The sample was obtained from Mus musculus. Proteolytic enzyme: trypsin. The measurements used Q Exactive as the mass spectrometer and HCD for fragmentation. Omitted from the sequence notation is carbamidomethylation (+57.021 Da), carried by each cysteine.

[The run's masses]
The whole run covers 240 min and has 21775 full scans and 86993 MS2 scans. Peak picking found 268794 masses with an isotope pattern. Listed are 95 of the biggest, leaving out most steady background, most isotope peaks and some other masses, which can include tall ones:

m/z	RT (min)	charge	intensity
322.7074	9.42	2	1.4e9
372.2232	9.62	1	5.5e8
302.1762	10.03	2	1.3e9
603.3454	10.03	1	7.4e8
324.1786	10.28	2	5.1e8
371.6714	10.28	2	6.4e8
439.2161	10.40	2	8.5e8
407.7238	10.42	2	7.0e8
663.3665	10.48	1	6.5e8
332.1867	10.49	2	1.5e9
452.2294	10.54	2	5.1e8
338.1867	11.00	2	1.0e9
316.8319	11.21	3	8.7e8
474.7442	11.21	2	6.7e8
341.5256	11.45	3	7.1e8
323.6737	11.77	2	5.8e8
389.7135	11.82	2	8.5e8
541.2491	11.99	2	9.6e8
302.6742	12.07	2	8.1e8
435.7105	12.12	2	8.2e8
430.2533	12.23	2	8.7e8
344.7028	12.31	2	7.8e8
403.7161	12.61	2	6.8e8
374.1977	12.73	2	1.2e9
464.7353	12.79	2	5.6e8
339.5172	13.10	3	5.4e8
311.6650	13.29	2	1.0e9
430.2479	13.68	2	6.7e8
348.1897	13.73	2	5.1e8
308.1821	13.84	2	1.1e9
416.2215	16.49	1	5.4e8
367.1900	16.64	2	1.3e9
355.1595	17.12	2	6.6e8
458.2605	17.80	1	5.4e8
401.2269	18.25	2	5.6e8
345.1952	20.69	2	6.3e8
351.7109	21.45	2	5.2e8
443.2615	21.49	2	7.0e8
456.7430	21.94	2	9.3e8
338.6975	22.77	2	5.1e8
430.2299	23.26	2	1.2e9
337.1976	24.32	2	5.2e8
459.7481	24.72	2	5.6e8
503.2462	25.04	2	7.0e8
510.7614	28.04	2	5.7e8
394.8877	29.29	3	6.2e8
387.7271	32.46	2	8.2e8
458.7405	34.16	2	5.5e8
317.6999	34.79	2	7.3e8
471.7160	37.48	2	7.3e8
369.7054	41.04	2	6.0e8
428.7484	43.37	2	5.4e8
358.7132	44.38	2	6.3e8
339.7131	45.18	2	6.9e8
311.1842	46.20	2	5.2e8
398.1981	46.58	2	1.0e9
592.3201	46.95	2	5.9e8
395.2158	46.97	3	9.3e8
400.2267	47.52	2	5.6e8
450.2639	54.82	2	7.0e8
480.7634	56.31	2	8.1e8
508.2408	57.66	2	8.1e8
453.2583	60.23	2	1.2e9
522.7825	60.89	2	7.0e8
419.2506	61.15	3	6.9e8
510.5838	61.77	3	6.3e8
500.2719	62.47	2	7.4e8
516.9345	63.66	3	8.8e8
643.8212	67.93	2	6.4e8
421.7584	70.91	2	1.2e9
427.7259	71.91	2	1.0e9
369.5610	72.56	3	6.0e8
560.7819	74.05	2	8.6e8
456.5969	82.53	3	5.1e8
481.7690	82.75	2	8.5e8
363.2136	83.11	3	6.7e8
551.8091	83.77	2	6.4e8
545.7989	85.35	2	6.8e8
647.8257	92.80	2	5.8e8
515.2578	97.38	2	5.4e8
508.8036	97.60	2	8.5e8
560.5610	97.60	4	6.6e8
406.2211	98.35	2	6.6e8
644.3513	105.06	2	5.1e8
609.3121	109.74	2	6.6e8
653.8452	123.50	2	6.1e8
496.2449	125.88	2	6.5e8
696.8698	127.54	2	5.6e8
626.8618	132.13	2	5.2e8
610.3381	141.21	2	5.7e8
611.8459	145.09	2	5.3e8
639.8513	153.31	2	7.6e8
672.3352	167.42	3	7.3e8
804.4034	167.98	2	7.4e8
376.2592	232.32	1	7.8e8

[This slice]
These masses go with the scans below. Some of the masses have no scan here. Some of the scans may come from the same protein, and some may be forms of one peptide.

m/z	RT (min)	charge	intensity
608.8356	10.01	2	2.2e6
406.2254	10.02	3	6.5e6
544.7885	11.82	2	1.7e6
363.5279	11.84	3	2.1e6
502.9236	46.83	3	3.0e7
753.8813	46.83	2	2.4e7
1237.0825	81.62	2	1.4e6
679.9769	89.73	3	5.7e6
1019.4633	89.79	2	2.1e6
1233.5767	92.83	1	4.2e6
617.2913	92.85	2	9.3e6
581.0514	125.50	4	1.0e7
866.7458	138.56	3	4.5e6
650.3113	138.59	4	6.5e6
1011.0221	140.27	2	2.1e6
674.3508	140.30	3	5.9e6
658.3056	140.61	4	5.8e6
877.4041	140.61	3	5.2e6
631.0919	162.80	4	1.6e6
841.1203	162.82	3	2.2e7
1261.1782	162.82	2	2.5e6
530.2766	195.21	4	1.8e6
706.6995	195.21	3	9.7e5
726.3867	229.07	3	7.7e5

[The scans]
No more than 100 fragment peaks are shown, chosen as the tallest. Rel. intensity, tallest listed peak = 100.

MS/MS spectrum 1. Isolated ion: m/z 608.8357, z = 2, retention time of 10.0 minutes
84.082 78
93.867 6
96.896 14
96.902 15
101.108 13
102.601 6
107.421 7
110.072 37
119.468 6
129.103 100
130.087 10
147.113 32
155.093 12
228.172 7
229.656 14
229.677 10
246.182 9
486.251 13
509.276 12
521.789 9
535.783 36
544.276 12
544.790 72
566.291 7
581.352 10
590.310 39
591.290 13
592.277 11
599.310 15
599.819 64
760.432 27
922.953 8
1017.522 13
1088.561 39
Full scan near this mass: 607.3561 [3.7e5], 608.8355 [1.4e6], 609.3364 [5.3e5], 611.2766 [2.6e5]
Proposed sequence: KAQESGDRVVK
Assignment confidence: high
Protein: Protein FAM25A (Fam25a, Q8CF02)
What each peak is: 84.082 -> imm K-NH3 | 101.108 -> a1 | 129.103 -> y1-H2O | 130.087 -> y1-NH3 | 147.113 -> y1 | 228.172 -> y2-H2O | 246.182 -> y2 | 486.251 -> b9^2 | 509.276 -> y9^2 | 535.783 -> b10^2 | 544.276 -> b5 | 544.790 -> y10^2 | 760.432 -> y7 | 1017.522 -> y9 | 1088.561 -> y10

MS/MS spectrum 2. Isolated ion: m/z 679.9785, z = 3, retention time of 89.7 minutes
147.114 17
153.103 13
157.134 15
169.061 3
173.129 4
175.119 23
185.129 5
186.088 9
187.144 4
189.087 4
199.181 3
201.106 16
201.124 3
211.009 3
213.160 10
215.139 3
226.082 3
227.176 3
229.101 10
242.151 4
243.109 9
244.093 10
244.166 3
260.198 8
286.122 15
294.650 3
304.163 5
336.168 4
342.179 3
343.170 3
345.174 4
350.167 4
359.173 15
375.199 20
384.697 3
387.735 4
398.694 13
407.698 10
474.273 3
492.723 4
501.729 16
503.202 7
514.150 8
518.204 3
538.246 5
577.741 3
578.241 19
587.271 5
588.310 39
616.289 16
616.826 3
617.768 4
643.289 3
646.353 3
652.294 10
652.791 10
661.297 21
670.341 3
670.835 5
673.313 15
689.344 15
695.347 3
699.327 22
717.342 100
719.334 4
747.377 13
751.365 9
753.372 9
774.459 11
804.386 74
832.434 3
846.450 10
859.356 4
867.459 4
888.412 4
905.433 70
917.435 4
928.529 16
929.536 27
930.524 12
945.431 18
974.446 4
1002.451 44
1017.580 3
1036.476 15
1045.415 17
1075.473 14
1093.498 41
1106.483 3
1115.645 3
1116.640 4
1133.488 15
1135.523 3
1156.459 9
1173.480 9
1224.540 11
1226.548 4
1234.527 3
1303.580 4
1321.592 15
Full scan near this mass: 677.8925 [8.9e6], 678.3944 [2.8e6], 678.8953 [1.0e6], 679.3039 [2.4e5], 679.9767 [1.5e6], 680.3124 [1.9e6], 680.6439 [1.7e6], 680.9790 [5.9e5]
Proposed sequence: ARDCLTPMGMTSENVAER
Assignment confidence: high
Protein: 3-ketoacyl-CoA thiolase A, peroxisomal (Acaa1a, Q921H8)
What each peak is: 175.119 -> y1 | 187.144 -> internal LT-CO | 189.087 -> internal TS | 201.106 -> internal PM-CO | 215.139 -> internal LT | 226.082 -> internal EN-H2O | 229.101 -> internal PM | 244.093 -> internal EN | 286.122 -> internal PMG | 304.163 -> y2 | 343.170 -> b3 | 350.167 -> b6-H2O^2 | 359.173 -> b6^2 | 375.199 -> y3 | 398.694 -> b7-H2O^2 | 407.698 -> b7^2 | 474.273 -> y4 | 492.723 -> b9-H2O^2 | 501.729 -> b9^2 | 503.202 -> b4 | 538.246 -> y10-H2O^2 | 588.310 -> y5 | 616.289 -> b5 | 617.768 -> b11^2 | 652.294 -> b12-H2O^2 | 652.791 -> y12-NH3^2 | 661.297 -> b12^2 | 689.344 -> a6 | 699.327 -> b6-H2O | 717.342 -> b6 | 804.386 -> y7 | 888.412 -> y8-NH3 | 905.433 -> y8 | 917.435 -> a8 | 945.431 -> b8 | 1002.451 -> b9 | 1036.476 -> y9 | 1075.473 -> y10-H2O | 1093.498 -> y10 | 1133.488 -> b10 | 1224.540 -> y11 | 1234.527 -> b11 | 1303.580 -> b12-H2O

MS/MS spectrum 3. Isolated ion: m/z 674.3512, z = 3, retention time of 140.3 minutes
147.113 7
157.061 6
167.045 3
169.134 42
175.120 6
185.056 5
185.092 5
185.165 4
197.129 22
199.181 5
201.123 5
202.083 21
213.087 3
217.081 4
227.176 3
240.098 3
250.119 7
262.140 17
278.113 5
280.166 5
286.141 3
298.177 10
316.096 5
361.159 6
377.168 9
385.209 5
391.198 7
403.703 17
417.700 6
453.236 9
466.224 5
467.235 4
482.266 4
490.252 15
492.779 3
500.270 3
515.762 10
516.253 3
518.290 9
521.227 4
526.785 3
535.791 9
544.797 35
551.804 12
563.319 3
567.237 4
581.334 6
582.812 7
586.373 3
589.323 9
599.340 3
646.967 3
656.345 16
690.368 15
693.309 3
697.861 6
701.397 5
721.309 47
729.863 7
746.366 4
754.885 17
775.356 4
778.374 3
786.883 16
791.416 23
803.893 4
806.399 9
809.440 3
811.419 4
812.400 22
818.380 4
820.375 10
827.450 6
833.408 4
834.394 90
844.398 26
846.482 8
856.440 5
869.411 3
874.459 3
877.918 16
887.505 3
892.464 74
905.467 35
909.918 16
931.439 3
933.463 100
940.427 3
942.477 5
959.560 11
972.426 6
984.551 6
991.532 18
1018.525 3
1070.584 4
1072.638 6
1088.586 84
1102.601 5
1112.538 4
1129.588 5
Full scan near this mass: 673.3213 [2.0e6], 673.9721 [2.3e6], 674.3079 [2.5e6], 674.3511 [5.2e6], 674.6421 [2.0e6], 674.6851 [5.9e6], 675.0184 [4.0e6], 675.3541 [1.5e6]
Proposed sequence: GCFRAEIVPVTTTVLDDK
Assignment confidence: high
Protein: 3-ketoacyl-CoA thiolase A, peroxisomal (Acaa1a, Q921H8)
What each peak is: 147.113 -> y1 | 169.134 -> internal VP-CO | 197.129 -> internal VP | 201.123 -> internal VT | 262.140 -> y2 | 280.166 -> internal PVT-H2O | 298.177 -> internal PVT | 361.159 -> b6^2 | 377.168 -> y3 | 417.700 -> b7^2 | 467.235 -> b8^2 | 490.252 -> y4 | 500.270 -> internal PVTTT | 515.762 -> b9^2 | 521.227 -> b4 | 535.791 -> y10-H2O^2 | 544.797 -> y10^2 | 589.323 -> y5 | 599.340 -> internal PVTTTV | 690.368 -> y6 | 721.309 -> b6 | 791.416 -> y7 | 806.399 -> a7 | 834.394 -> b7 | 874.459 -> y8-H2O | 892.464 -> y8 | 905.467 -> a8 | 933.463 -> b8 | 991.532 -> y9 | 1070.584 -> y10-H2O | 1088.586 -> y10 | 1129.588 -> b10

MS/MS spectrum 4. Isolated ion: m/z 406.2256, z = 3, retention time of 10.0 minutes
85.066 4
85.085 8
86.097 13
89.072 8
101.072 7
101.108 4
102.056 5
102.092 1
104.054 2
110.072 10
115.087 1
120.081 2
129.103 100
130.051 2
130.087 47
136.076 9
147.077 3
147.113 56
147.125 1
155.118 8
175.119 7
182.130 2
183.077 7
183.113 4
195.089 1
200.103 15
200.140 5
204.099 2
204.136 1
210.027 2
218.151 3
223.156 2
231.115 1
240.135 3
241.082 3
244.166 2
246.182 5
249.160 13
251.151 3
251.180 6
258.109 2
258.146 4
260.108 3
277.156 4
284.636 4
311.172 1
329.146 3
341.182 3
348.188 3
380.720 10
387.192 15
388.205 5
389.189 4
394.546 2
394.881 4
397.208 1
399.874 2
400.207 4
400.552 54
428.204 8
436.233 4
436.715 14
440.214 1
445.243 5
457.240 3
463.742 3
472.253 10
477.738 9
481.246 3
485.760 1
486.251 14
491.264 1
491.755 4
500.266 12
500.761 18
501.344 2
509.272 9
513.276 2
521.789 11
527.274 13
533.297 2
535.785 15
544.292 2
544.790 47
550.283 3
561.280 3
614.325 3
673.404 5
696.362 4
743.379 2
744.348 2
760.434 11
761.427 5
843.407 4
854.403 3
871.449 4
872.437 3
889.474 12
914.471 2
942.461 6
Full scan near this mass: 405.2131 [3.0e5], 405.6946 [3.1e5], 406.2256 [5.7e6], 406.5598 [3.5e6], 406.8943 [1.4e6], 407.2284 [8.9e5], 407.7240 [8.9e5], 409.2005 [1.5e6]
Same neutral mass as scan 1, in a different charge state and at about the same time. Shared peaks include that scan's b9^2, b10^2, y1, y2, y7, y9^2 and y10^2.
Proposed sequence: KAQESGDRVVK
Assignment confidence: high
Protein: Protein FAM25A (Fam25a, Q8CF02)
What each peak is: 101.072 -> imm Q | 101.108 -> a1 | 102.056 -> imm E | 129.103 -> y1-H2O | 130.087 -> y1-NH3 | 147.113 -> y1 | 182.130 -> b2-H2O | 183.113 -> b2-NH3 | 200.103 -> internal AQ | 200.140 -> b2 | 246.182 -> y2 | 251.180 -> y4^2 | 258.109 -> internal QE | 311.172 -> b3-NH3 | 329.146 -> internal AQE | 380.720 -> y7^2 | 400.552 -> precursor-NH3^3 | 428.204 -> b8-NH3^2 | 436.233 -> y8-H2O^2 | 436.715 -> b8^2 | 440.214 -> b4-NH3 | 445.243 -> y8^2 | 457.240 -> b4 | 477.738 -> b9-NH3^2 | 486.251 -> b9^2 | 500.266 -> y9-H2O^2 | 500.761 -> y9-NH3^2 | 509.272 -> y9^2 | 527.274 -> b10-NH3^2 | 535.785 -> b10^2 | 544.790 -> y10^2 | 673.404 -> y6 | 760.434 -> y7 | 889.474 -> y8

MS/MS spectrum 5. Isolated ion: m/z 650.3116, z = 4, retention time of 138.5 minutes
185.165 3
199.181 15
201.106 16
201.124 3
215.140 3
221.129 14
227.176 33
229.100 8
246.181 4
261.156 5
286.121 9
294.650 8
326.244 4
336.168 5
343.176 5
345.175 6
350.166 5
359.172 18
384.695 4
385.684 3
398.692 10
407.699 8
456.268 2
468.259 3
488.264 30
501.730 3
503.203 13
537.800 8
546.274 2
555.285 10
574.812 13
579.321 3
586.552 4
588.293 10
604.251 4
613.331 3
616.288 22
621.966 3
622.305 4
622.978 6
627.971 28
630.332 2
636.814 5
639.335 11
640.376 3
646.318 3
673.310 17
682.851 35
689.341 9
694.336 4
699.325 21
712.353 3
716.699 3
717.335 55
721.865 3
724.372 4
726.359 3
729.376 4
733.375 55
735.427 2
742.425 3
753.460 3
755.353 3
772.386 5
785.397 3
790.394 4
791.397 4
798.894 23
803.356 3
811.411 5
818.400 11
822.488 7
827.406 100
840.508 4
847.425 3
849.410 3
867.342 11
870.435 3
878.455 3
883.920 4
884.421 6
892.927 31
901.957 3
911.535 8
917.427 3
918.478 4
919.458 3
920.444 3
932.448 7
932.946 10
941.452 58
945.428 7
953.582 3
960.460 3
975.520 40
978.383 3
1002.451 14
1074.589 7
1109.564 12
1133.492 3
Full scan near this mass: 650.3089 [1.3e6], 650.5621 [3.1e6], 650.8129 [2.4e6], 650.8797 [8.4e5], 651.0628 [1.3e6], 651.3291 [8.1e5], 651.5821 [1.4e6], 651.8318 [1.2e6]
Compared with scan 2, this peptide measures about 560.30 Da heavier. Shared peaks include that scan's b5, b6, b6^2, b7^2, b8, b9, b9^2 and b10. Shifted by that mass: that scan's y1 to 735.427 (y6 here).
Proposed sequence: ARDCLTPMGMTSENVAERFGISR
Assignment confidence: high
Protein: 3-ketoacyl-CoA thiolase A, peroxisomal (Acaa1a, Q921H8)
What each peak is: 201.106 -> internal PM-CO | 201.124 -> internal IS | 215.140 -> internal LT | 229.100 -> internal PM | 286.121 -> internal PMG | 343.176 -> b3 | 350.166 -> b6-H2O^2 | 359.172 -> b6^2 | 398.692 -> b7-H2O^2 | 407.699 -> b7^2 | 468.259 -> y8^2 | 501.730 -> b9^2 | 503.203 -> b4 | 574.812 -> y10^2 | 579.321 -> y5 | 588.293 -> a5 | 616.288 -> b5 | 627.971 -> y17^3 | 630.332 -> y11-H2O^2 | 639.335 -> y11^2 | 682.851 -> y12^2 | 689.341 -> a6 | 699.325 -> b6-H2O | 717.335 -> b6 | 724.372 -> y13-H2O^2 | 733.375 -> y13^2 | 735.427 -> y6 | 798.894 -> y14^2 | 818.400 -> y15-H2O^2 | 827.406 -> y15^2 | 883.920 -> y16-H2O^2 | 884.421 -> y16-NH3^2 | 892.927 -> y16^2 | 918.478 -> y8-NH3 | 932.448 -> y17-H2O^2 | 932.946 -> y17-NH3^2 | 941.452 -> y17^2 | 945.428 -> b8 | 1002.451 -> b9 | 1133.492 -> b10

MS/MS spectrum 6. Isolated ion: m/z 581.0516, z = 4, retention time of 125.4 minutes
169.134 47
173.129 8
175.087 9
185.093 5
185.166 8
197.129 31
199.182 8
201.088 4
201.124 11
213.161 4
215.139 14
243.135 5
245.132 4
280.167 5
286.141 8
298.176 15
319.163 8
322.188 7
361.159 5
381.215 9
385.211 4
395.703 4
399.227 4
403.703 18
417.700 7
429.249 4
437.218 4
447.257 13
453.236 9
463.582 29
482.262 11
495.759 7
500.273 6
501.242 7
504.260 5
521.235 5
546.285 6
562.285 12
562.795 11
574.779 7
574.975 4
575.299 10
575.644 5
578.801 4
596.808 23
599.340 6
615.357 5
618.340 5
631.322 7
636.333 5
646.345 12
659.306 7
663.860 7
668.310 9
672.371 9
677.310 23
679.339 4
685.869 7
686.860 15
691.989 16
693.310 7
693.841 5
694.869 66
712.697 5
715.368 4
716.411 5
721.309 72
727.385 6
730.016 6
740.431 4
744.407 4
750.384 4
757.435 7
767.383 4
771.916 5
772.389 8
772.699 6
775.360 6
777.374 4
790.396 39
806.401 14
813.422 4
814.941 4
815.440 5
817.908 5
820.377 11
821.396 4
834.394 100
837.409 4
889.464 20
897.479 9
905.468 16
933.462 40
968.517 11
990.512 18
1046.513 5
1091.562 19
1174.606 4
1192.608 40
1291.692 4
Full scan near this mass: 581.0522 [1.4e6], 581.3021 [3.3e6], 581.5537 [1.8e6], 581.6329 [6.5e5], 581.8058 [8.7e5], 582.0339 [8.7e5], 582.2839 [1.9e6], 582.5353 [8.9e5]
Relative to scan 3, this peptide measures about 300.15 Da heavier. Shared peaks include that scan's b4, b6, b6^2, b7, b7^2 and b8. Moved by the same mass: that scan's y1 to 447.257 (y4 here), y2 to 562.285 (y5 here), y3 to 677.310 (y6 here), y4 to 790.396 (y7 here), y5 to 889.464 (y8 here).
Proposed sequence: GCFRAEIVPVTTTVLDDKGDK
Assignment confidence: high
Protein: 3-ketoacyl-CoA thiolase A, peroxisomal (Acaa1a, Q921H8)
What each peak is: 169.134 -> internal VP-CO | 173.129 -> internal VT-CO | 185.166 -> internal IV-CO | 197.129 -> internal VP | 201.088 -> internal AE | 201.124 -> internal VT | 213.161 -> internal IV | 215.139 -> internal EI-CO | 243.135 -> internal EI | 280.167 -> internal PVT-H2O | 298.176 -> internal PVT | 319.163 -> y3 | 361.159 -> b6^2 | 395.703 -> y7^2 | 399.227 -> internal PVTT | 417.700 -> b7^2 | 429.249 -> y4-H2O | 447.257 -> y4 | 463.582 -> y13^3 | 495.759 -> y9^2 | 500.273 -> internal PVTTT | 504.260 -> internal FRAE | 521.235 -> b4 | 546.285 -> y10^2 | 562.285 -> y5 | 596.808 -> y11^2 | 599.340 -> internal PVTTTV | 646.345 -> y12^2 | 659.306 -> y6-H2O | 677.310 -> y6 | 685.869 -> y13-H2O^2 | 693.310 -> a6 | 694.869 -> y13^2 | 721.309 -> b6 | 744.407 -> y14^2 | 772.389 -> y7-H2O | 790.396 -> y7 | 806.401 -> a7 | 834.394 -> b7 | 889.464 -> y8 | 905.468 -> a8 | 933.462 -> b8 | 990.512 -> y9 | 1091.562 -> y10 | 1174.606 -> y11-H2O | 1192.608 -> y11

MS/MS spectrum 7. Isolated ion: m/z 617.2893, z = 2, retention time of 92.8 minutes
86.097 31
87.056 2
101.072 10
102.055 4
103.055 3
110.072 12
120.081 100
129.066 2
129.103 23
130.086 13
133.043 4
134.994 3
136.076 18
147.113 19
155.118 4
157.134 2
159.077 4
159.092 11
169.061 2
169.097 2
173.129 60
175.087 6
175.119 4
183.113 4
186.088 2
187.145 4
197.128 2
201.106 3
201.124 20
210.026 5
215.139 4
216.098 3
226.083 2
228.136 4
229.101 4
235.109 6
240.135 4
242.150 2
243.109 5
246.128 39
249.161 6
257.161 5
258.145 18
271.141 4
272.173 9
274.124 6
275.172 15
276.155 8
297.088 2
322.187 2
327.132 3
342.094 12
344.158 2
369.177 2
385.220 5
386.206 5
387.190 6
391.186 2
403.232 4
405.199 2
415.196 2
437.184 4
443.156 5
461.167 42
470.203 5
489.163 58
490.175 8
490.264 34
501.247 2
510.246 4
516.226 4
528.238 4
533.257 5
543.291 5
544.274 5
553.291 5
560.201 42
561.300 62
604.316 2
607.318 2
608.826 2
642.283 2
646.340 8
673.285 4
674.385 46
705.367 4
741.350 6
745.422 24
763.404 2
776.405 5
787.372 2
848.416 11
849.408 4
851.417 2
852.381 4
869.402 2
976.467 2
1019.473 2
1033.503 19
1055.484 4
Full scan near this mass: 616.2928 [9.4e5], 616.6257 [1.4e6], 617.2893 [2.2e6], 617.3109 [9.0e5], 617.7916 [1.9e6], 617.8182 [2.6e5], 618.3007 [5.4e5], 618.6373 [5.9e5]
Proposed sequence: [-17.0265]-QDDFALASQQK
Assignment confidence: high
Protein: 3-ketoacyl-CoA thiolase A, peroxisomal (Acaa1a, Q921H8)
What each peak is: 86.097 -> imm L/I | 101.072 -> imm Q | 120.081 -> imm F | 129.103 -> y1-H2O | 130.086 -> y1-NH3 | 147.113 -> y1 | 159.077 -> internal AS | 216.098 -> internal SQ | 257.161 -> y2-H2O | 258.145 -> y2-NH3 | 275.172 -> y2 | 342.094 -> b3 | 344.158 -> internal SQQ | 385.220 -> y3-H2O | 386.206 -> y3-NH3 | 403.232 -> y3 | 415.196 -> internal ASQQ | 461.167 -> a4 | 489.163 -> b4 | 490.264 -> y4 | 543.291 -> y5-H2O | 544.274 -> y5-NH3 | 560.201 -> b5 | 561.300 -> y5 | 673.285 -> b6 | 674.385 -> y6 | 745.422 -> y7

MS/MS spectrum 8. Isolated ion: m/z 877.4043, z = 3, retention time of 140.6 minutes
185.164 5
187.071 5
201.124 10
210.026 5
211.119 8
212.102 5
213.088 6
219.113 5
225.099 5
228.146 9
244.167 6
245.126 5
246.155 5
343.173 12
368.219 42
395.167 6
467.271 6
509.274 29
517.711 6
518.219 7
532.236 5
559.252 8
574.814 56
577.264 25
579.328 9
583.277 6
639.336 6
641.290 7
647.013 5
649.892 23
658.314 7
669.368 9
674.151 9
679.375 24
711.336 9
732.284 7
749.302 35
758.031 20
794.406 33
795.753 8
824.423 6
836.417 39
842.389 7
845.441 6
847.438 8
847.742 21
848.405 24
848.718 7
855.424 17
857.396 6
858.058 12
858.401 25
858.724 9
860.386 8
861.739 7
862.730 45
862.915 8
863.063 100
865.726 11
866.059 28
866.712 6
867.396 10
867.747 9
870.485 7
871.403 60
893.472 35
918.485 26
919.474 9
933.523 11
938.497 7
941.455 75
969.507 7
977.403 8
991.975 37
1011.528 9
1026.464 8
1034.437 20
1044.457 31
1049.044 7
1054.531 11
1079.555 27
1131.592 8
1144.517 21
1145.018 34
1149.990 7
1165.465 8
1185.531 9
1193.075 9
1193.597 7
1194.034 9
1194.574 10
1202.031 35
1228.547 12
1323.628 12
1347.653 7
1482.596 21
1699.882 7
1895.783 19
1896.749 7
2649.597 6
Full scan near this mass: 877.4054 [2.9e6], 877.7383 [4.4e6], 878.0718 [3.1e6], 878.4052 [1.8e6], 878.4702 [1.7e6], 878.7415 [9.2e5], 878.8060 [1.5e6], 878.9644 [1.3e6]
Compared with scan 5, this peptide measures about 31.97 Da heavier. The peaks in common include that scan's b3, y5, y10^2 and y11^2. Moved by the same mass: scan 5's b10 to 1165.465.
Proposed sequence: ARDCLTPM[+15.9949]GM[+15.9949]TSENVAERFGISR
Assignment confidence: fairly high
Protein: 3-ketoacyl-CoA thiolase A, peroxisomal (Acaa1a, Q921H8)
What each peak is: 211.119 -> b2-NH3 | 228.146 -> b2 | 245.126 -> y2-NH3 | 343.173 -> b3 | 368.219 -> y6^2 | 509.274 -> y9-NH3^2 | 574.814 -> y10^2 | 579.328 -> y5 | 639.336 -> y11^2 | 847.438 -> y7-NH3 | 871.403 -> precursor-H2O^3 | 918.485 -> y8-NH3 | 1026.464 -> b18^2 | 1131.592 -> y10-NH3 | 1144.517 -> y20^2 | 1145.018 -> y20^2 M+1 | 1165.465 -> b10 | 1202.031 -> y21^2 | 1228.547 -> b22^2 | 1347.653 -> y12-NH3 | 1482.596 -> b13 | 1895.783 -> b17

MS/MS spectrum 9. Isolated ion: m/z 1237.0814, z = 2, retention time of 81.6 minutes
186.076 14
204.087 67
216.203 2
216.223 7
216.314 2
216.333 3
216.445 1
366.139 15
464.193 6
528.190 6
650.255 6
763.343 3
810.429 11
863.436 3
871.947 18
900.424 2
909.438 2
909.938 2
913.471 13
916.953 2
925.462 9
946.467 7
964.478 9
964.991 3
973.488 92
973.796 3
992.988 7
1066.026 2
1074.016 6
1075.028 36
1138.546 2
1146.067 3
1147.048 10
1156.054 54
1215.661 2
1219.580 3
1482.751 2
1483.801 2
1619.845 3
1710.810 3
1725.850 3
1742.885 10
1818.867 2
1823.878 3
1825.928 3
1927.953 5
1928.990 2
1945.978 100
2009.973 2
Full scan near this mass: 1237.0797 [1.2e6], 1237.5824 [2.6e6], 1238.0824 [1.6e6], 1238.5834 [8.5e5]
Proposed sequence: unassigned

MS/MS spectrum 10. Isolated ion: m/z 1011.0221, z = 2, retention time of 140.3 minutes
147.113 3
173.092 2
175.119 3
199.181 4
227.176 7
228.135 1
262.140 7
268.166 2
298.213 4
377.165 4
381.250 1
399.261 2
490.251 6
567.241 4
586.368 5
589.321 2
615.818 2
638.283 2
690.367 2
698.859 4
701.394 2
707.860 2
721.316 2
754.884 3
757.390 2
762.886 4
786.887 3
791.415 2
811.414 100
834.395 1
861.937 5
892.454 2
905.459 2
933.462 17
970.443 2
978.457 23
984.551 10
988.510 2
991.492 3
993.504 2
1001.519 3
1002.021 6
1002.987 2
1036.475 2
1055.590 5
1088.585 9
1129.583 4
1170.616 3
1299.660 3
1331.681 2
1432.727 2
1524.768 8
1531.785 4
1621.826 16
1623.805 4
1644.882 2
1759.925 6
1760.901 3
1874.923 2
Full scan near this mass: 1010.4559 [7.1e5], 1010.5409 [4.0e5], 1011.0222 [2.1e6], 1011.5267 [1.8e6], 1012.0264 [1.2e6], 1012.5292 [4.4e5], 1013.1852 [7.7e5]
Same neutral mass as scan 3, at another charge and at about the same time. Shared peaks include that scan's y1, y2, y3, y4, y5, y6, y7 and y10.
Proposed sequence: GCFRAEIVPVTTTVLDDK
Assignment confidence: high
Protein: 3-ketoacyl-CoA thiolase A, peroxisomal (Acaa1a, Q921H8)
What each peak is: 147.113 -> y1 | 262.140 -> y2 | 377.165 -> y3 | 490.251 -> y4 | 589.321 -> y5 | 615.818 -> b11^2 | 690.367 -> y6 | 707.860 -> b13-H2O^2 | 721.316 -> b6 | 757.390 -> b14-H2O^2 | 791.415 -> y7 | 834.395 -> b7 | 933.462 -> b8 | 1002.021 -> precursor-H2O^2 | 1088.585 -> y10 | 1129.583 -> b10 | 1170.616 -> y11-NH3 | 1331.681 -> b12 | 1432.727 -> b13 | 1531.785 -> b14 | 1644.882 -> b15 | 1874.923 -> b17
Likely also present: ILATPPQEDAPSVDIANIR/2 at m/z 1010.54, with 175.119 -> y1 | 227.176 -> b2 | 298.213 -> b3 | 399.261 -> b4 | 586.368 -> y5 | 701.394 -> y6 | 984.551 -> y9 | 1055.590 -> y10 | 1299.660 -> y12 | 1524.768 -> y14 | 1621.826 -> y15

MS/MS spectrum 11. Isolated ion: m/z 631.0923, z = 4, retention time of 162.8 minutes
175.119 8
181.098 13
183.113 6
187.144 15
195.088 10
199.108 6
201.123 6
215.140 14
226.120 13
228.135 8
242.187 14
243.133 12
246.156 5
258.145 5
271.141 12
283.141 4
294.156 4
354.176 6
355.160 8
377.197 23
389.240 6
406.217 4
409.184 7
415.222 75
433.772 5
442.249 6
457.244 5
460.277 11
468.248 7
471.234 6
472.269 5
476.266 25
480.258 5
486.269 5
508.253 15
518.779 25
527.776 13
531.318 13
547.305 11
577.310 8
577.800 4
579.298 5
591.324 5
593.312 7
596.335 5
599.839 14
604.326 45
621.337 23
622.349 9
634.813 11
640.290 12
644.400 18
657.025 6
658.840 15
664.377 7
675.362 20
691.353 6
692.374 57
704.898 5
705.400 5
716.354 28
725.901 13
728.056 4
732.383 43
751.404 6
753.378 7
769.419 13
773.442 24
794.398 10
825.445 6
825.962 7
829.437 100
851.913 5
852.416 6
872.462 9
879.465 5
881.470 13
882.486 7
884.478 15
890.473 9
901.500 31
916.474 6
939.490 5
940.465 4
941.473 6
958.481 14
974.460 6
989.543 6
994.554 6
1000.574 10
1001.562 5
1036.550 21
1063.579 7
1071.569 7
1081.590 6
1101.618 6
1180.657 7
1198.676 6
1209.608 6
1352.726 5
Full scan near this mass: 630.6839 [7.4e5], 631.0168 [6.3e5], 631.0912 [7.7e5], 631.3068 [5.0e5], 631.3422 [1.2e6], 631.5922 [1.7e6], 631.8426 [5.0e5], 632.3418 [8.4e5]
Proposed sequence: LKPEQLGDISVGNVLEPGAGAVMAR
Assignment confidence: high
Protein: 3-ketoacyl-CoA thiolase A, peroxisomal (Acaa1a, Q921H8)
What each peak is: 175.119 -> y1 | 183.113 -> internal IS-H2O | 201.123 -> internal IS | 215.140 -> internal LE-CO | 226.120 -> internal PGA | 228.135 -> internal GAV | 242.187 -> b2 | 243.133 -> internal LE | 246.156 -> y2 | 271.141 -> internal VGN | 283.141 -> internal PGAG | 294.156 -> y6-NH3^2 | 354.176 -> internal PGAGA | 355.160 -> internal PEQ | 377.197 -> y3 | 415.222 -> y9^2 | 468.248 -> internal PEQL | 471.234 -> y10-NH3^2 | 476.266 -> y4 | 527.776 -> y11-NH3^2 | 547.305 -> y5 | 577.310 -> y12-NH3^2 | 604.326 -> y6 | 675.362 -> y7 | 725.901 -> b14^2 | 732.383 -> y8 | 773.442 -> b15-H2O^2 | 829.437 -> y9 | 881.470 -> b8 | 940.465 -> y10-H2O | 958.481 -> y10 | 994.554 -> b9 | 1063.579 -> b10-H2O | 1071.569 -> y11 | 1081.590 -> b10 | 1180.657 -> b11

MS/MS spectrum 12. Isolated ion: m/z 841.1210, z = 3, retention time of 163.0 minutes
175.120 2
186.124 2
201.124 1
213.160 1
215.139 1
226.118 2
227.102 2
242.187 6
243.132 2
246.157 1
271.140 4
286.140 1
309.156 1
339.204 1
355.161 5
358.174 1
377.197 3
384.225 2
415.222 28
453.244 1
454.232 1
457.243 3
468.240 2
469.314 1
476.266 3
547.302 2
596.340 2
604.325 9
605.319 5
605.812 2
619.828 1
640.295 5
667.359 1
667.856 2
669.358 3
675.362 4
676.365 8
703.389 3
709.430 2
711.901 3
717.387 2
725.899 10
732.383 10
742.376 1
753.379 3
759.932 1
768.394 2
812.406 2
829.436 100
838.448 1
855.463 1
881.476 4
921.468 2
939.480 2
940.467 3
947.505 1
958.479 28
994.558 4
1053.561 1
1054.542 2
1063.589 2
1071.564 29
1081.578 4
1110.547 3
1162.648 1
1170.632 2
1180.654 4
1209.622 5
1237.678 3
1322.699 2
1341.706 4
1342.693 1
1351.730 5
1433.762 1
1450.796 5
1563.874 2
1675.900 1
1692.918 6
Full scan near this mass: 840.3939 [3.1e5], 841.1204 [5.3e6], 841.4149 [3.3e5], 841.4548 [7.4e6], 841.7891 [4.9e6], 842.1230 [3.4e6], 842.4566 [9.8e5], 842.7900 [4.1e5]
The same neutral mass as scan 11, at another charge and at about the same time. Recurring here: scan 11's y5, y6, y7, y8, y9, y9^2, y10 and y11.
Proposed sequence: LKPEQLGDISVGNVLEPGAGAVMAR
Assignment confidence: high
Protein: 3-ketoacyl-CoA thiolase A, peroxisomal (Acaa1a, Q921H8)
What each peak is: 175.120 -> y1 | 201.124 -> internal IS | 213.160 -> internal VL | 215.139 -> internal LE-CO | 226.118 -> internal PGA | 227.102 -> internal PE | 242.187 -> b2 | 243.132 -> internal LE | 246.157 -> y2 | 271.140 -> internal VGN | 286.140 -> internal LGD | 355.161 -> internal PEQ | 358.174 -> internal SVGN | 377.197 -> y3 | 384.225 -> internal GNVL | 415.222 -> y9^2 | 453.244 -> internal PGAGAV | 476.266 -> y4 | 547.302 -> y5 | 596.340 -> b5 | 604.325 -> y6 | 640.295 -> internal PEQLGD | 667.359 -> b13-H2O^2 | 667.856 -> b13-NH3^2 | 675.362 -> y7 | 676.365 -> b13^2 | 709.430 -> b6 | 717.387 -> b14-NH3^2 | 725.899 -> b14^2 | 732.383 -> y8 | 812.406 -> y9-NH3 | 829.436 -> y9 | 838.448 -> b16-NH3^2 | 881.476 -> b8 | 940.467 -> y10-H2O | 958.479 -> y10 | 994.558 -> b9 | 1053.561 -> y11-H2O | 1054.542 -> y11-NH3 | 1063.589 -> b10-H2O | 1071.564 -> y11 | 1162.648 -> b11-H2O | 1170.632 -> y12 | 1180.654 -> b11 | 1237.678 -> b12 | 1341.706 -> y14 | 1351.730 -> b13 | 1433.762 -> b14-NH3 | 1450.796 -> b14 | 1563.874 -> b15 | 1675.900 -> b16-NH3 | 1692.918 -> b16

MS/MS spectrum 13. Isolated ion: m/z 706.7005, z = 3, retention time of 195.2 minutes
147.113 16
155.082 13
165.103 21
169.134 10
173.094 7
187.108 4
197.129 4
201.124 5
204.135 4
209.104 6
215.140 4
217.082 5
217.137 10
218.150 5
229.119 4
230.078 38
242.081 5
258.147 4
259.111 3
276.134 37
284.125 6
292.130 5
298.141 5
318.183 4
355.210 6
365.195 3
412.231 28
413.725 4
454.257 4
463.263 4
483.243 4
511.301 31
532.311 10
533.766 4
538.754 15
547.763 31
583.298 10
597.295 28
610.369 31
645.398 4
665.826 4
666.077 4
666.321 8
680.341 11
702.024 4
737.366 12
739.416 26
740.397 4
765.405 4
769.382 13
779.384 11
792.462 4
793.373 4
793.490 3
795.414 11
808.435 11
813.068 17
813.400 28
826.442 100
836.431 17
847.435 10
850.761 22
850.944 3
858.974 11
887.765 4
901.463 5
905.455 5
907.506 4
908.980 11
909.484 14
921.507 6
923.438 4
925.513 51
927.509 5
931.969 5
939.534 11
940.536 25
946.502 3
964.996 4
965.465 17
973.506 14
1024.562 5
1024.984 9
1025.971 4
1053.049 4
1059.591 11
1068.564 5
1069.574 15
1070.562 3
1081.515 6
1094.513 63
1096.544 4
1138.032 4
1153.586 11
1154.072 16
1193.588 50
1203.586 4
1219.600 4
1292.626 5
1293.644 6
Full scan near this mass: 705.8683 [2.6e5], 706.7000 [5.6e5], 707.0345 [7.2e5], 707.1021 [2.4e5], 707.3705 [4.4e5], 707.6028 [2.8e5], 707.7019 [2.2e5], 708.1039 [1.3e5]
Proposed sequence: ATEGAVHAVEEVVSEVVGHAK
Assignment confidence: high
Protein: Protein FAM25A (Fam25a, Q8CF02)
What each peak is: 147.113 -> y1 | 155.082 -> b2-H2O | 173.094 -> b2 | 187.108 -> internal VS | 201.124 -> y2-NH3 | 209.104 -> internal HA | 217.082 -> internal SE | 218.150 -> y2 | 229.119 -> internal VE | 284.125 -> b3-H2O | 355.210 -> y3 | 365.195 -> internal GAVH | 412.231 -> y4 | 413.725 -> y8^2 | 454.257 -> y9-H2O^2 | 463.263 -> y9^2 | 483.243 -> b10^2 | 511.301 -> y5 | 538.754 -> b11-H2O^2 | 547.763 -> b11^2 | 597.295 -> b12^2 | 610.369 -> y6 | 666.321 -> b7 | 737.366 -> b8 | 739.416 -> y7 | 795.414 -> y15^2 | 808.435 -> y8-H2O | 826.442 -> y8 | 836.431 -> b9 | 907.506 -> y9-H2O | 908.980 -> y18^2 | 909.484 -> y18^2 M+1 | 925.513 -> y9 | 964.996 -> y19-NH3^2 | 965.465 -> b10 | 973.506 -> y19^2 | 1094.513 -> b11 | 1193.588 -> b12
Likely also present: DNLEFFLTNLGK/2 at m/z 705.87, with 204.135 -> y2 | 230.078 -> b2 | 532.311 -> y5 | 645.398 -> y6 | 792.462 -> y7 | 939.534 -> y8

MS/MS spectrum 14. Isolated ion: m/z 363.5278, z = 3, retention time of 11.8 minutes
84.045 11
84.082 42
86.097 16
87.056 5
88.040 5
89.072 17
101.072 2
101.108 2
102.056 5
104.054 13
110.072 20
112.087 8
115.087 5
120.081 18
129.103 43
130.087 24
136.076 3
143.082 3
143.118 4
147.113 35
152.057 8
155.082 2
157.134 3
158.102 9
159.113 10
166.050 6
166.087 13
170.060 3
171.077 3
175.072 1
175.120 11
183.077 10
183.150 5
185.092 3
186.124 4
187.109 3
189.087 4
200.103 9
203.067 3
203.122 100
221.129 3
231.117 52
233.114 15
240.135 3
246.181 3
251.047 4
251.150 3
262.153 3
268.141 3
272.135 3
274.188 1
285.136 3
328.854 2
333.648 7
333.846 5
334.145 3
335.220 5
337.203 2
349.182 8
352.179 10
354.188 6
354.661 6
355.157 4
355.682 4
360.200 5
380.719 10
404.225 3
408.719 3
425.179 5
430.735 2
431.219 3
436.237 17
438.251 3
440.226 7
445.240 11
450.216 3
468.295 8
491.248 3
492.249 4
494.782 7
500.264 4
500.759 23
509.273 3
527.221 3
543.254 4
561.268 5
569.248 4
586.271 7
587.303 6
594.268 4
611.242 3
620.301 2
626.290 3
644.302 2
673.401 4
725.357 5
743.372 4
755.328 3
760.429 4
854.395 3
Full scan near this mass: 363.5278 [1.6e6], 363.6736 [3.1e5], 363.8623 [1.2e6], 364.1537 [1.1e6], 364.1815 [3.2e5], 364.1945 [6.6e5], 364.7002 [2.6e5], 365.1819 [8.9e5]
Against scan 4, the neutral mass is about 128.09 Da lighter. Recurring here: that scan's y1, y2, y6, y7, y7^2, y8^2 and y9^2.
Proposed sequence: AQESGDRVVK
Assignment confidence: high
Protein: Protein FAM25A (Fam25a, Q8CF02)
What each peak is: 84.045 -> imm E-H2O | 84.082 -> imm K-NH3 | 88.040 -> imm D | 101.072 -> imm Q | 101.108 -> imm K | 102.056 -> imm E | 112.087 -> imm R-NH3 | 129.103 -> y1-H2O | 130.087 -> y1-NH3 | 147.113 -> y1 | 183.077 -> b2-NH3 | 200.103 -> b2 | 246.181 -> y2 | 337.203 -> y6^2 | 380.719 -> y7^2 | 436.237 -> y8-H2O^2 | 445.240 -> y8^2 | 500.264 -> y9-H2O^2 | 500.759 -> y9-NH3^2 | 509.273 -> y9^2 | 673.401 -> y6 | 760.429 -> y7

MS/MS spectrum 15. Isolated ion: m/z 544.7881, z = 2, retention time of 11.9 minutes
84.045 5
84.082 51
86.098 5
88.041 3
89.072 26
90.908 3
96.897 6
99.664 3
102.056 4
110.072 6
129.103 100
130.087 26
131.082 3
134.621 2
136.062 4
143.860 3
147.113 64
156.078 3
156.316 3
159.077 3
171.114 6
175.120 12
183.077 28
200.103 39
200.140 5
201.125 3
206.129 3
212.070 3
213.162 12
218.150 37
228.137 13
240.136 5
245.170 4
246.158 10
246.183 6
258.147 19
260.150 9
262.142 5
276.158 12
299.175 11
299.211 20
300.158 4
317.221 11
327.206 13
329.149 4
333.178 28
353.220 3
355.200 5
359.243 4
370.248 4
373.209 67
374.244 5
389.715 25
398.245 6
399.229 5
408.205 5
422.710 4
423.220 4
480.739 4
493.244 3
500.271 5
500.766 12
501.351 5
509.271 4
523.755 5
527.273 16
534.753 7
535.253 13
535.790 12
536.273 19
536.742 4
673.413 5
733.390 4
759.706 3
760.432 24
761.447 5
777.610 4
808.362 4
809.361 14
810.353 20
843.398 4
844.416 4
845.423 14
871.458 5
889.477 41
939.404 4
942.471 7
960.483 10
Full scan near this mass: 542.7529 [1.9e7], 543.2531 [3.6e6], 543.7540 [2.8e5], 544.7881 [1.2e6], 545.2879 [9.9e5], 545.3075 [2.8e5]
The same neutral mass as scan 14, in a different charge state and at about the same time. The peaks in common include that scan's b2, y1, y2, y7 and y9^2.
Proposed sequence: AQESGDRVVK
Assignment confidence: high
Protein: Protein FAM25A (Fam25a, Q8CF02)
What each peak is: 84.045 -> imm E-H2O | 84.082 -> imm K-NH3 | 88.041 -> imm D | 102.056 -> imm E | 129.103 -> y1-H2O | 130.087 -> y1-NH3 | 147.113 -> y1 | 183.077 -> b2-NH3 | 200.103 -> b2 | 246.183 -> y2 | 329.149 -> b3 | 500.271 -> y9-H2O^2 | 501.351 -> y4 | 509.271 -> y9^2 | 535.790 -> precursor-H2O^2 | 536.273 -> precursor-NH3^2 | 760.432 -> y7 | 843.398 -> b8 | 871.458 -> y8-H2O | 889.477 -> y8 | 942.471 -> b9

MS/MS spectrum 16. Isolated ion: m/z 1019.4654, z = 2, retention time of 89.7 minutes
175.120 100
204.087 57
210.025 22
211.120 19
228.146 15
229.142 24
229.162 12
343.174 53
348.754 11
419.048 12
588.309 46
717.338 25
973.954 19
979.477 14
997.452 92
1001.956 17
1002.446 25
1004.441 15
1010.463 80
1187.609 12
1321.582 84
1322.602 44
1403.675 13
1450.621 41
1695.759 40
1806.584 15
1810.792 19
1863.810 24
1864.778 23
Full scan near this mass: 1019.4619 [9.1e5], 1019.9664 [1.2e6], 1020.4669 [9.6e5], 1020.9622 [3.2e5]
Same neutral mass as scan 2, in a different charge state and at about the same time. Shared peaks include that scan's b3, b6, b9, y1 and y5.
Proposed sequence: ARDCLTPMGMTSENVAER
Assignment confidence: fairly high
Protein: 3-ketoacyl-CoA thiolase A, peroxisomal (Acaa1a, Q921H8)
What each peak is: 175.120 -> y1 | 211.120 -> b2-NH3 | 228.146 -> b2 | 343.174 -> b3 | 588.309 -> y5 | 717.338 -> b6 | 1002.446 -> b9 | 1010.463 -> precursor-H2O^2 | 1321.582 -> b12 | 1450.621 -> b13 | 1695.759 -> y15 | 1810.792 -> y16 | 1863.810 -> b17

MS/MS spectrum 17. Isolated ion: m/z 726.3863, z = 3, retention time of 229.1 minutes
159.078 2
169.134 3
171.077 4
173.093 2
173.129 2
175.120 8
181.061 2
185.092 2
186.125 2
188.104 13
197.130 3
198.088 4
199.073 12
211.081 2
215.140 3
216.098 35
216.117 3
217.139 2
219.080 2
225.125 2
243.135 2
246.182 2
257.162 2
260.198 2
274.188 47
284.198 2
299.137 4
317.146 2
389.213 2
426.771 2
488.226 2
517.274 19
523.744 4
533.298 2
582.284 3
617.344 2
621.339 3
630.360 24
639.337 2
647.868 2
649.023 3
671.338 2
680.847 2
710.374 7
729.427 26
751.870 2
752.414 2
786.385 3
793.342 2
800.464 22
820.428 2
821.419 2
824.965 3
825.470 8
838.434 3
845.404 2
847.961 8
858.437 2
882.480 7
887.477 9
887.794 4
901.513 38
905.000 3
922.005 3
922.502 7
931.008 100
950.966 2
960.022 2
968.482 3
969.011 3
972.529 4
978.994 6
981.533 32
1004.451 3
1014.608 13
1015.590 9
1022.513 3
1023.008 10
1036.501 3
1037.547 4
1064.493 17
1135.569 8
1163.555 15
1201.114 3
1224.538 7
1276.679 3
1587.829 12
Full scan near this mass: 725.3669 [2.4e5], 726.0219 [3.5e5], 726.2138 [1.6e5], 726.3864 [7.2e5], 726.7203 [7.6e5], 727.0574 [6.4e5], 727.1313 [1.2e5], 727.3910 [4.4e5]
Proposed sequence: NTTPDELLSAVLTAVLQDVR with a sodium ion in place of a proton (+21.982 Da) (unlocalised)
Assignment confidence: fairly high
Protein: 3-ketoacyl-CoA thiolase A, peroxisomal (Acaa1a, Q921H8)
What each peak is: 159.078 -> internal SA | 173.093 -> internal TA | 175.120 -> y1 | 188.104 -> a2 | 197.130 -> internal LT-H2O | 198.088 -> b2-H2O | 199.073 -> b2-NH3 | 215.140 -> internal LT | 216.098 -> b2 | 257.162 -> y2-NH3 | 274.188 -> y2 | 284.198 -> internal AVL | 299.137 -> b3-H2O | 317.146 -> b3 | 389.213 -> y3 | 517.274 -> y4 | 630.360 -> y5 | 729.427 -> y6 | 793.342 -> b7 | 800.464 -> y7 | 824.965 -> y15^2 | 882.480 -> y16^2 | 901.513 -> y8 | 922.005 -> y17-H2O^2 | 922.502 -> y17-NH3^2 | 931.008 -> y17^2 | 972.529 -> y18-H2O^2 | 981.533 -> y18^2 | 1036.501 -> a10 | 1064.493 -> b10 | 1135.569 -> a11 | 1163.555 -> b11

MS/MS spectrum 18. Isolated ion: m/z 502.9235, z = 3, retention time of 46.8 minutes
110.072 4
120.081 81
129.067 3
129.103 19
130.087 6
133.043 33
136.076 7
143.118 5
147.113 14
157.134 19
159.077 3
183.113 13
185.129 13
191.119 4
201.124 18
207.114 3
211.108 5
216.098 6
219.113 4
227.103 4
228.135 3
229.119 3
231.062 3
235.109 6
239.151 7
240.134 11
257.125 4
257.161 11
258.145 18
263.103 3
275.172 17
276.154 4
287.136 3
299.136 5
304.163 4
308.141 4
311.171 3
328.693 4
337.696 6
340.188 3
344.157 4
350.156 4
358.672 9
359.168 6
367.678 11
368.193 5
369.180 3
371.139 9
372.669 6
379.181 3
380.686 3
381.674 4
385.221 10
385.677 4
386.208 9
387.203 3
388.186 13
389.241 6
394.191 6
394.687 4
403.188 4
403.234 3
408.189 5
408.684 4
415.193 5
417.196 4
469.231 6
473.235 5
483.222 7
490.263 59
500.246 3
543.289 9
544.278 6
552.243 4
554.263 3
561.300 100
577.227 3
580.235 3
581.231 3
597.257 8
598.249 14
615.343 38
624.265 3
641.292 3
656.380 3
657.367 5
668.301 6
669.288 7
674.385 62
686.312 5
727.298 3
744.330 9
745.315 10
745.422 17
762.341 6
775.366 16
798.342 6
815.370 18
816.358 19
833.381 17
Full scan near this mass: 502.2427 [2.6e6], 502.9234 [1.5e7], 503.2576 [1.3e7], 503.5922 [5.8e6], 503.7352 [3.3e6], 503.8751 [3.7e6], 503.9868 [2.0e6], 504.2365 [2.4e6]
Against scan 7, the neutral mass is about 273.18 Da heavier. The peaks in common include that scan's y1, y2, y3, y4, y5, y6 and y7. Shifted by that mass: scan 7's b4 to 762.341 (b6 here), b5 to 833.381 (b7 here).
Proposed sequence: QKQDDFALASQQK
Assignment confidence: high
Protein: 3-ketoacyl-CoA thiolase A, peroxisomal (Acaa1a, Q921H8)
What each peak is: 120.081 -> imm F | 129.103 -> y1-H2O | 130.087 -> y1-NH3 | 147.113 -> y1 | 157.134 -> internal AL-CO | 159.077 -> internal AS | 185.129 -> internal AL | 191.119 -> internal FA-CO | 216.098 -> internal SQ | 219.113 -> internal FA | 231.062 -> internal DD | 235.109 -> internal DF-CO | 239.151 -> b2-H2O | 240.134 -> b2-NH3 | 257.125 -> internal QQ | 257.161 -> b2 | 258.145 -> y2-NH3 | 263.103 -> internal DF | 275.172 -> y2 | 287.136 -> internal ASQ | 299.136 -> b5-H2O^2 | 308.141 -> b5^2 | 328.693 -> y6-H2O^2 | 337.696 -> y6^2 | 344.157 -> internal SQQ | 368.193 -> b3-NH3 | 372.669 -> b6-H2O^2 | 381.674 -> b6^2 | 385.221 -> b3 | 386.208 -> y3-NH3 | 403.234 -> y3 | 408.189 -> b7-H2O^2 | 408.684 -> b7-NH3^2 | 415.193 -> internal ASQQ | 417.196 -> b7^2 | 473.235 -> y4-NH3 | 483.222 -> b4-NH3 | 490.263 -> y4 | 500.246 -> b4 | 543.289 -> y5-H2O | 544.278 -> y5-NH3 | 561.300 -> y5 | 598.249 -> b5-NH3 | 656.380 -> y6-H2O | 674.385 -> y6 | 744.330 -> b6-H2O | 745.315 -> b6-NH3 | 745.422 -> y7 | 762.341 -> b6 | 815.370 -> b7-H2O | 816.358 -> b7-NH3 | 833.381 -> b7

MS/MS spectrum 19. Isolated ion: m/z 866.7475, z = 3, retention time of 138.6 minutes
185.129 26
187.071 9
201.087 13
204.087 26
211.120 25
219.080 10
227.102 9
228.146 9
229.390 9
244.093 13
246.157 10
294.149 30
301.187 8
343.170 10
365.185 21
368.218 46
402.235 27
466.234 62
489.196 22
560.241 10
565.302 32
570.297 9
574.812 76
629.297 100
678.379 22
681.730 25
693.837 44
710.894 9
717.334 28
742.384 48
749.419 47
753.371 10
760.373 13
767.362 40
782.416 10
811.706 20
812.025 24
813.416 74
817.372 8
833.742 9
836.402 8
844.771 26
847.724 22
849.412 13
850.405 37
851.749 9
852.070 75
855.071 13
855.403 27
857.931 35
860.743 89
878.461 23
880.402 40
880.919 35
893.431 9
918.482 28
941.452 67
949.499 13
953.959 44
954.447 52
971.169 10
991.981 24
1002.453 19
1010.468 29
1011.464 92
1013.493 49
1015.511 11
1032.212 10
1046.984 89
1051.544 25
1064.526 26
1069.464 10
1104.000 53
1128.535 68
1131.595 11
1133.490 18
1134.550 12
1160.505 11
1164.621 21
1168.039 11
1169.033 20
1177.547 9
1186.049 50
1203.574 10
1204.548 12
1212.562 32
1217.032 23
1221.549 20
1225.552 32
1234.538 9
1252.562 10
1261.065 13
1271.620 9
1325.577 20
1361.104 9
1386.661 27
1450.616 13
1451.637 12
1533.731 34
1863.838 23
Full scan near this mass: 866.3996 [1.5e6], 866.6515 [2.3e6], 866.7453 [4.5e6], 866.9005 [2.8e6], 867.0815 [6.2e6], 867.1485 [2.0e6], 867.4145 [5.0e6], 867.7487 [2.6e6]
The same neutral mass as scan 5, at another charge and at about the same time. Shared peaks include that scan's b3, b6, b9, b10, y10^2 and y17^2.
Proposed sequence: ARDCLTPMGMTSENVAERFGISR
Assignment confidence: high
Protein: 3-ketoacyl-CoA thiolase A, peroxisomal (Acaa1a, Q921H8)
What each peak is: 211.120 -> b2-NH3 | 228.146 -> b2 | 343.170 -> b3 | 368.218 -> y6^2 | 574.812 -> y10^2 | 717.334 -> b6 | 860.743 -> precursor-H2O^3 | 918.482 -> y8-NH3 | 941.452 -> y17^2 | 991.981 -> y18^2 | 1002.453 -> b9 | 1010.468 -> b18^2 | 1104.000 -> b20-NH3^2 | 1128.535 -> y20^2 | 1131.595 -> y10-NH3 | 1133.490 -> b10 | 1169.033 -> b21^2 | 1177.547 -> y21-NH3^2 | 1186.049 -> y21^2 | 1212.562 -> b22^2 | 1234.538 -> b11 | 1450.616 -> b13
Likely also present: IAQGAMYRGSVHDFPEFDANQDAEALYTAM[+15.9949]K/4 at m/z 866.40, with 185.129 -> b2 | 294.149 -> y2 | 365.185 -> y3 | 466.234 -> y4 | 629.297 -> y5 | 742.384 -> y6 | 813.416 -> y7 | 1013.493 -> y9 | 1386.661 -> b13 | 1533.731 -> b14

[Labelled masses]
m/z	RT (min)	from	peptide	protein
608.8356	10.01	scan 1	KAQESGDRVVK	Fam25a
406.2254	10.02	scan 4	KAQESGDRVVK	Fam25a
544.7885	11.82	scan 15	AQESGDRVVK	Fam25a
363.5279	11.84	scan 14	AQESGDRVVK	Fam25a
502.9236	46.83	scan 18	QKQDDFALASQQK	Acaa1a
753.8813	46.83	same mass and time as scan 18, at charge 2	QKQDDFALASQQK	Acaa1a
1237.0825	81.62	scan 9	no label	-
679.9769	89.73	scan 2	ARDCLTPMGMTSENVAER	Acaa1a
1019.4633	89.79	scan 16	ARDCLTPMGMTSENVAER	Acaa1a
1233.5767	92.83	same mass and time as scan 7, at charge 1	[-17.0265]-QDDFALASQQK	Acaa1a
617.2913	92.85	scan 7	[-17.0265]-QDDFALASQQK	Acaa1a
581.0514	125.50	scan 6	GCFRAEIVPVTTTVLDDKGDK	Acaa1a
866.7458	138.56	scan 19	ARDCLTPMGMTSENVAERFGISR	Acaa1a
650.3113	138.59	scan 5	ARDCLTPMGMTSENVAERFGISR	Acaa1a
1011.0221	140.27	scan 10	GCFRAEIVPVTTTVLDDK	Acaa1a
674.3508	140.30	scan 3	GCFRAEIVPVTTTVLDDK	Acaa1a
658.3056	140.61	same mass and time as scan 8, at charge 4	ARDCLTPM[+15.9949]GM[+15.9949]TSENVAERFGISR	Acaa1a
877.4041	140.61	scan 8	ARDCLTPM[+15.9949]GM[+15.9949]TSENVAERFGISR	Acaa1a
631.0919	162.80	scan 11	LKPEQLGDISVGNVLEPGAGAVMAR	Acaa1a
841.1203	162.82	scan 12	LKPEQLGDISVGNVLEPGAGAVMAR	Acaa1a
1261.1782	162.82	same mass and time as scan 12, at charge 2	LKPEQLGDISVGNVLEPGAGAVMAR	Acaa1a
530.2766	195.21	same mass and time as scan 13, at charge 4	ATEGAVHAVEEVVSEVVGHAK	Fam25a
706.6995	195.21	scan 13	ATEGAVHAVEEVVSEVVGHAK	Fam25a
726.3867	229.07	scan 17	NTTPDELLSAVLTAVLQDVR and a sodium ion in place of a proton (+21.982 Da), position not fixed by the fragments	Acaa1a

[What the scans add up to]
- Scans 1, 4, 13, 14 and 15: 3 peptides of Protein FAM25A (Fam25a, Q8CF02). These scans cover residues 20-40 and 53-63 of its 89 residues.
- Scans 2, 3, 5, 6, 7, 8, 10, 11, 12, 16, 17, 18 and 19: 8 peptides of 3-ketoacyl-CoA thiolase A, peroxisomal (Acaa1a, Q921H8). These scans cover residues 58-102, 174-209 and 217-237 of its 424 residues.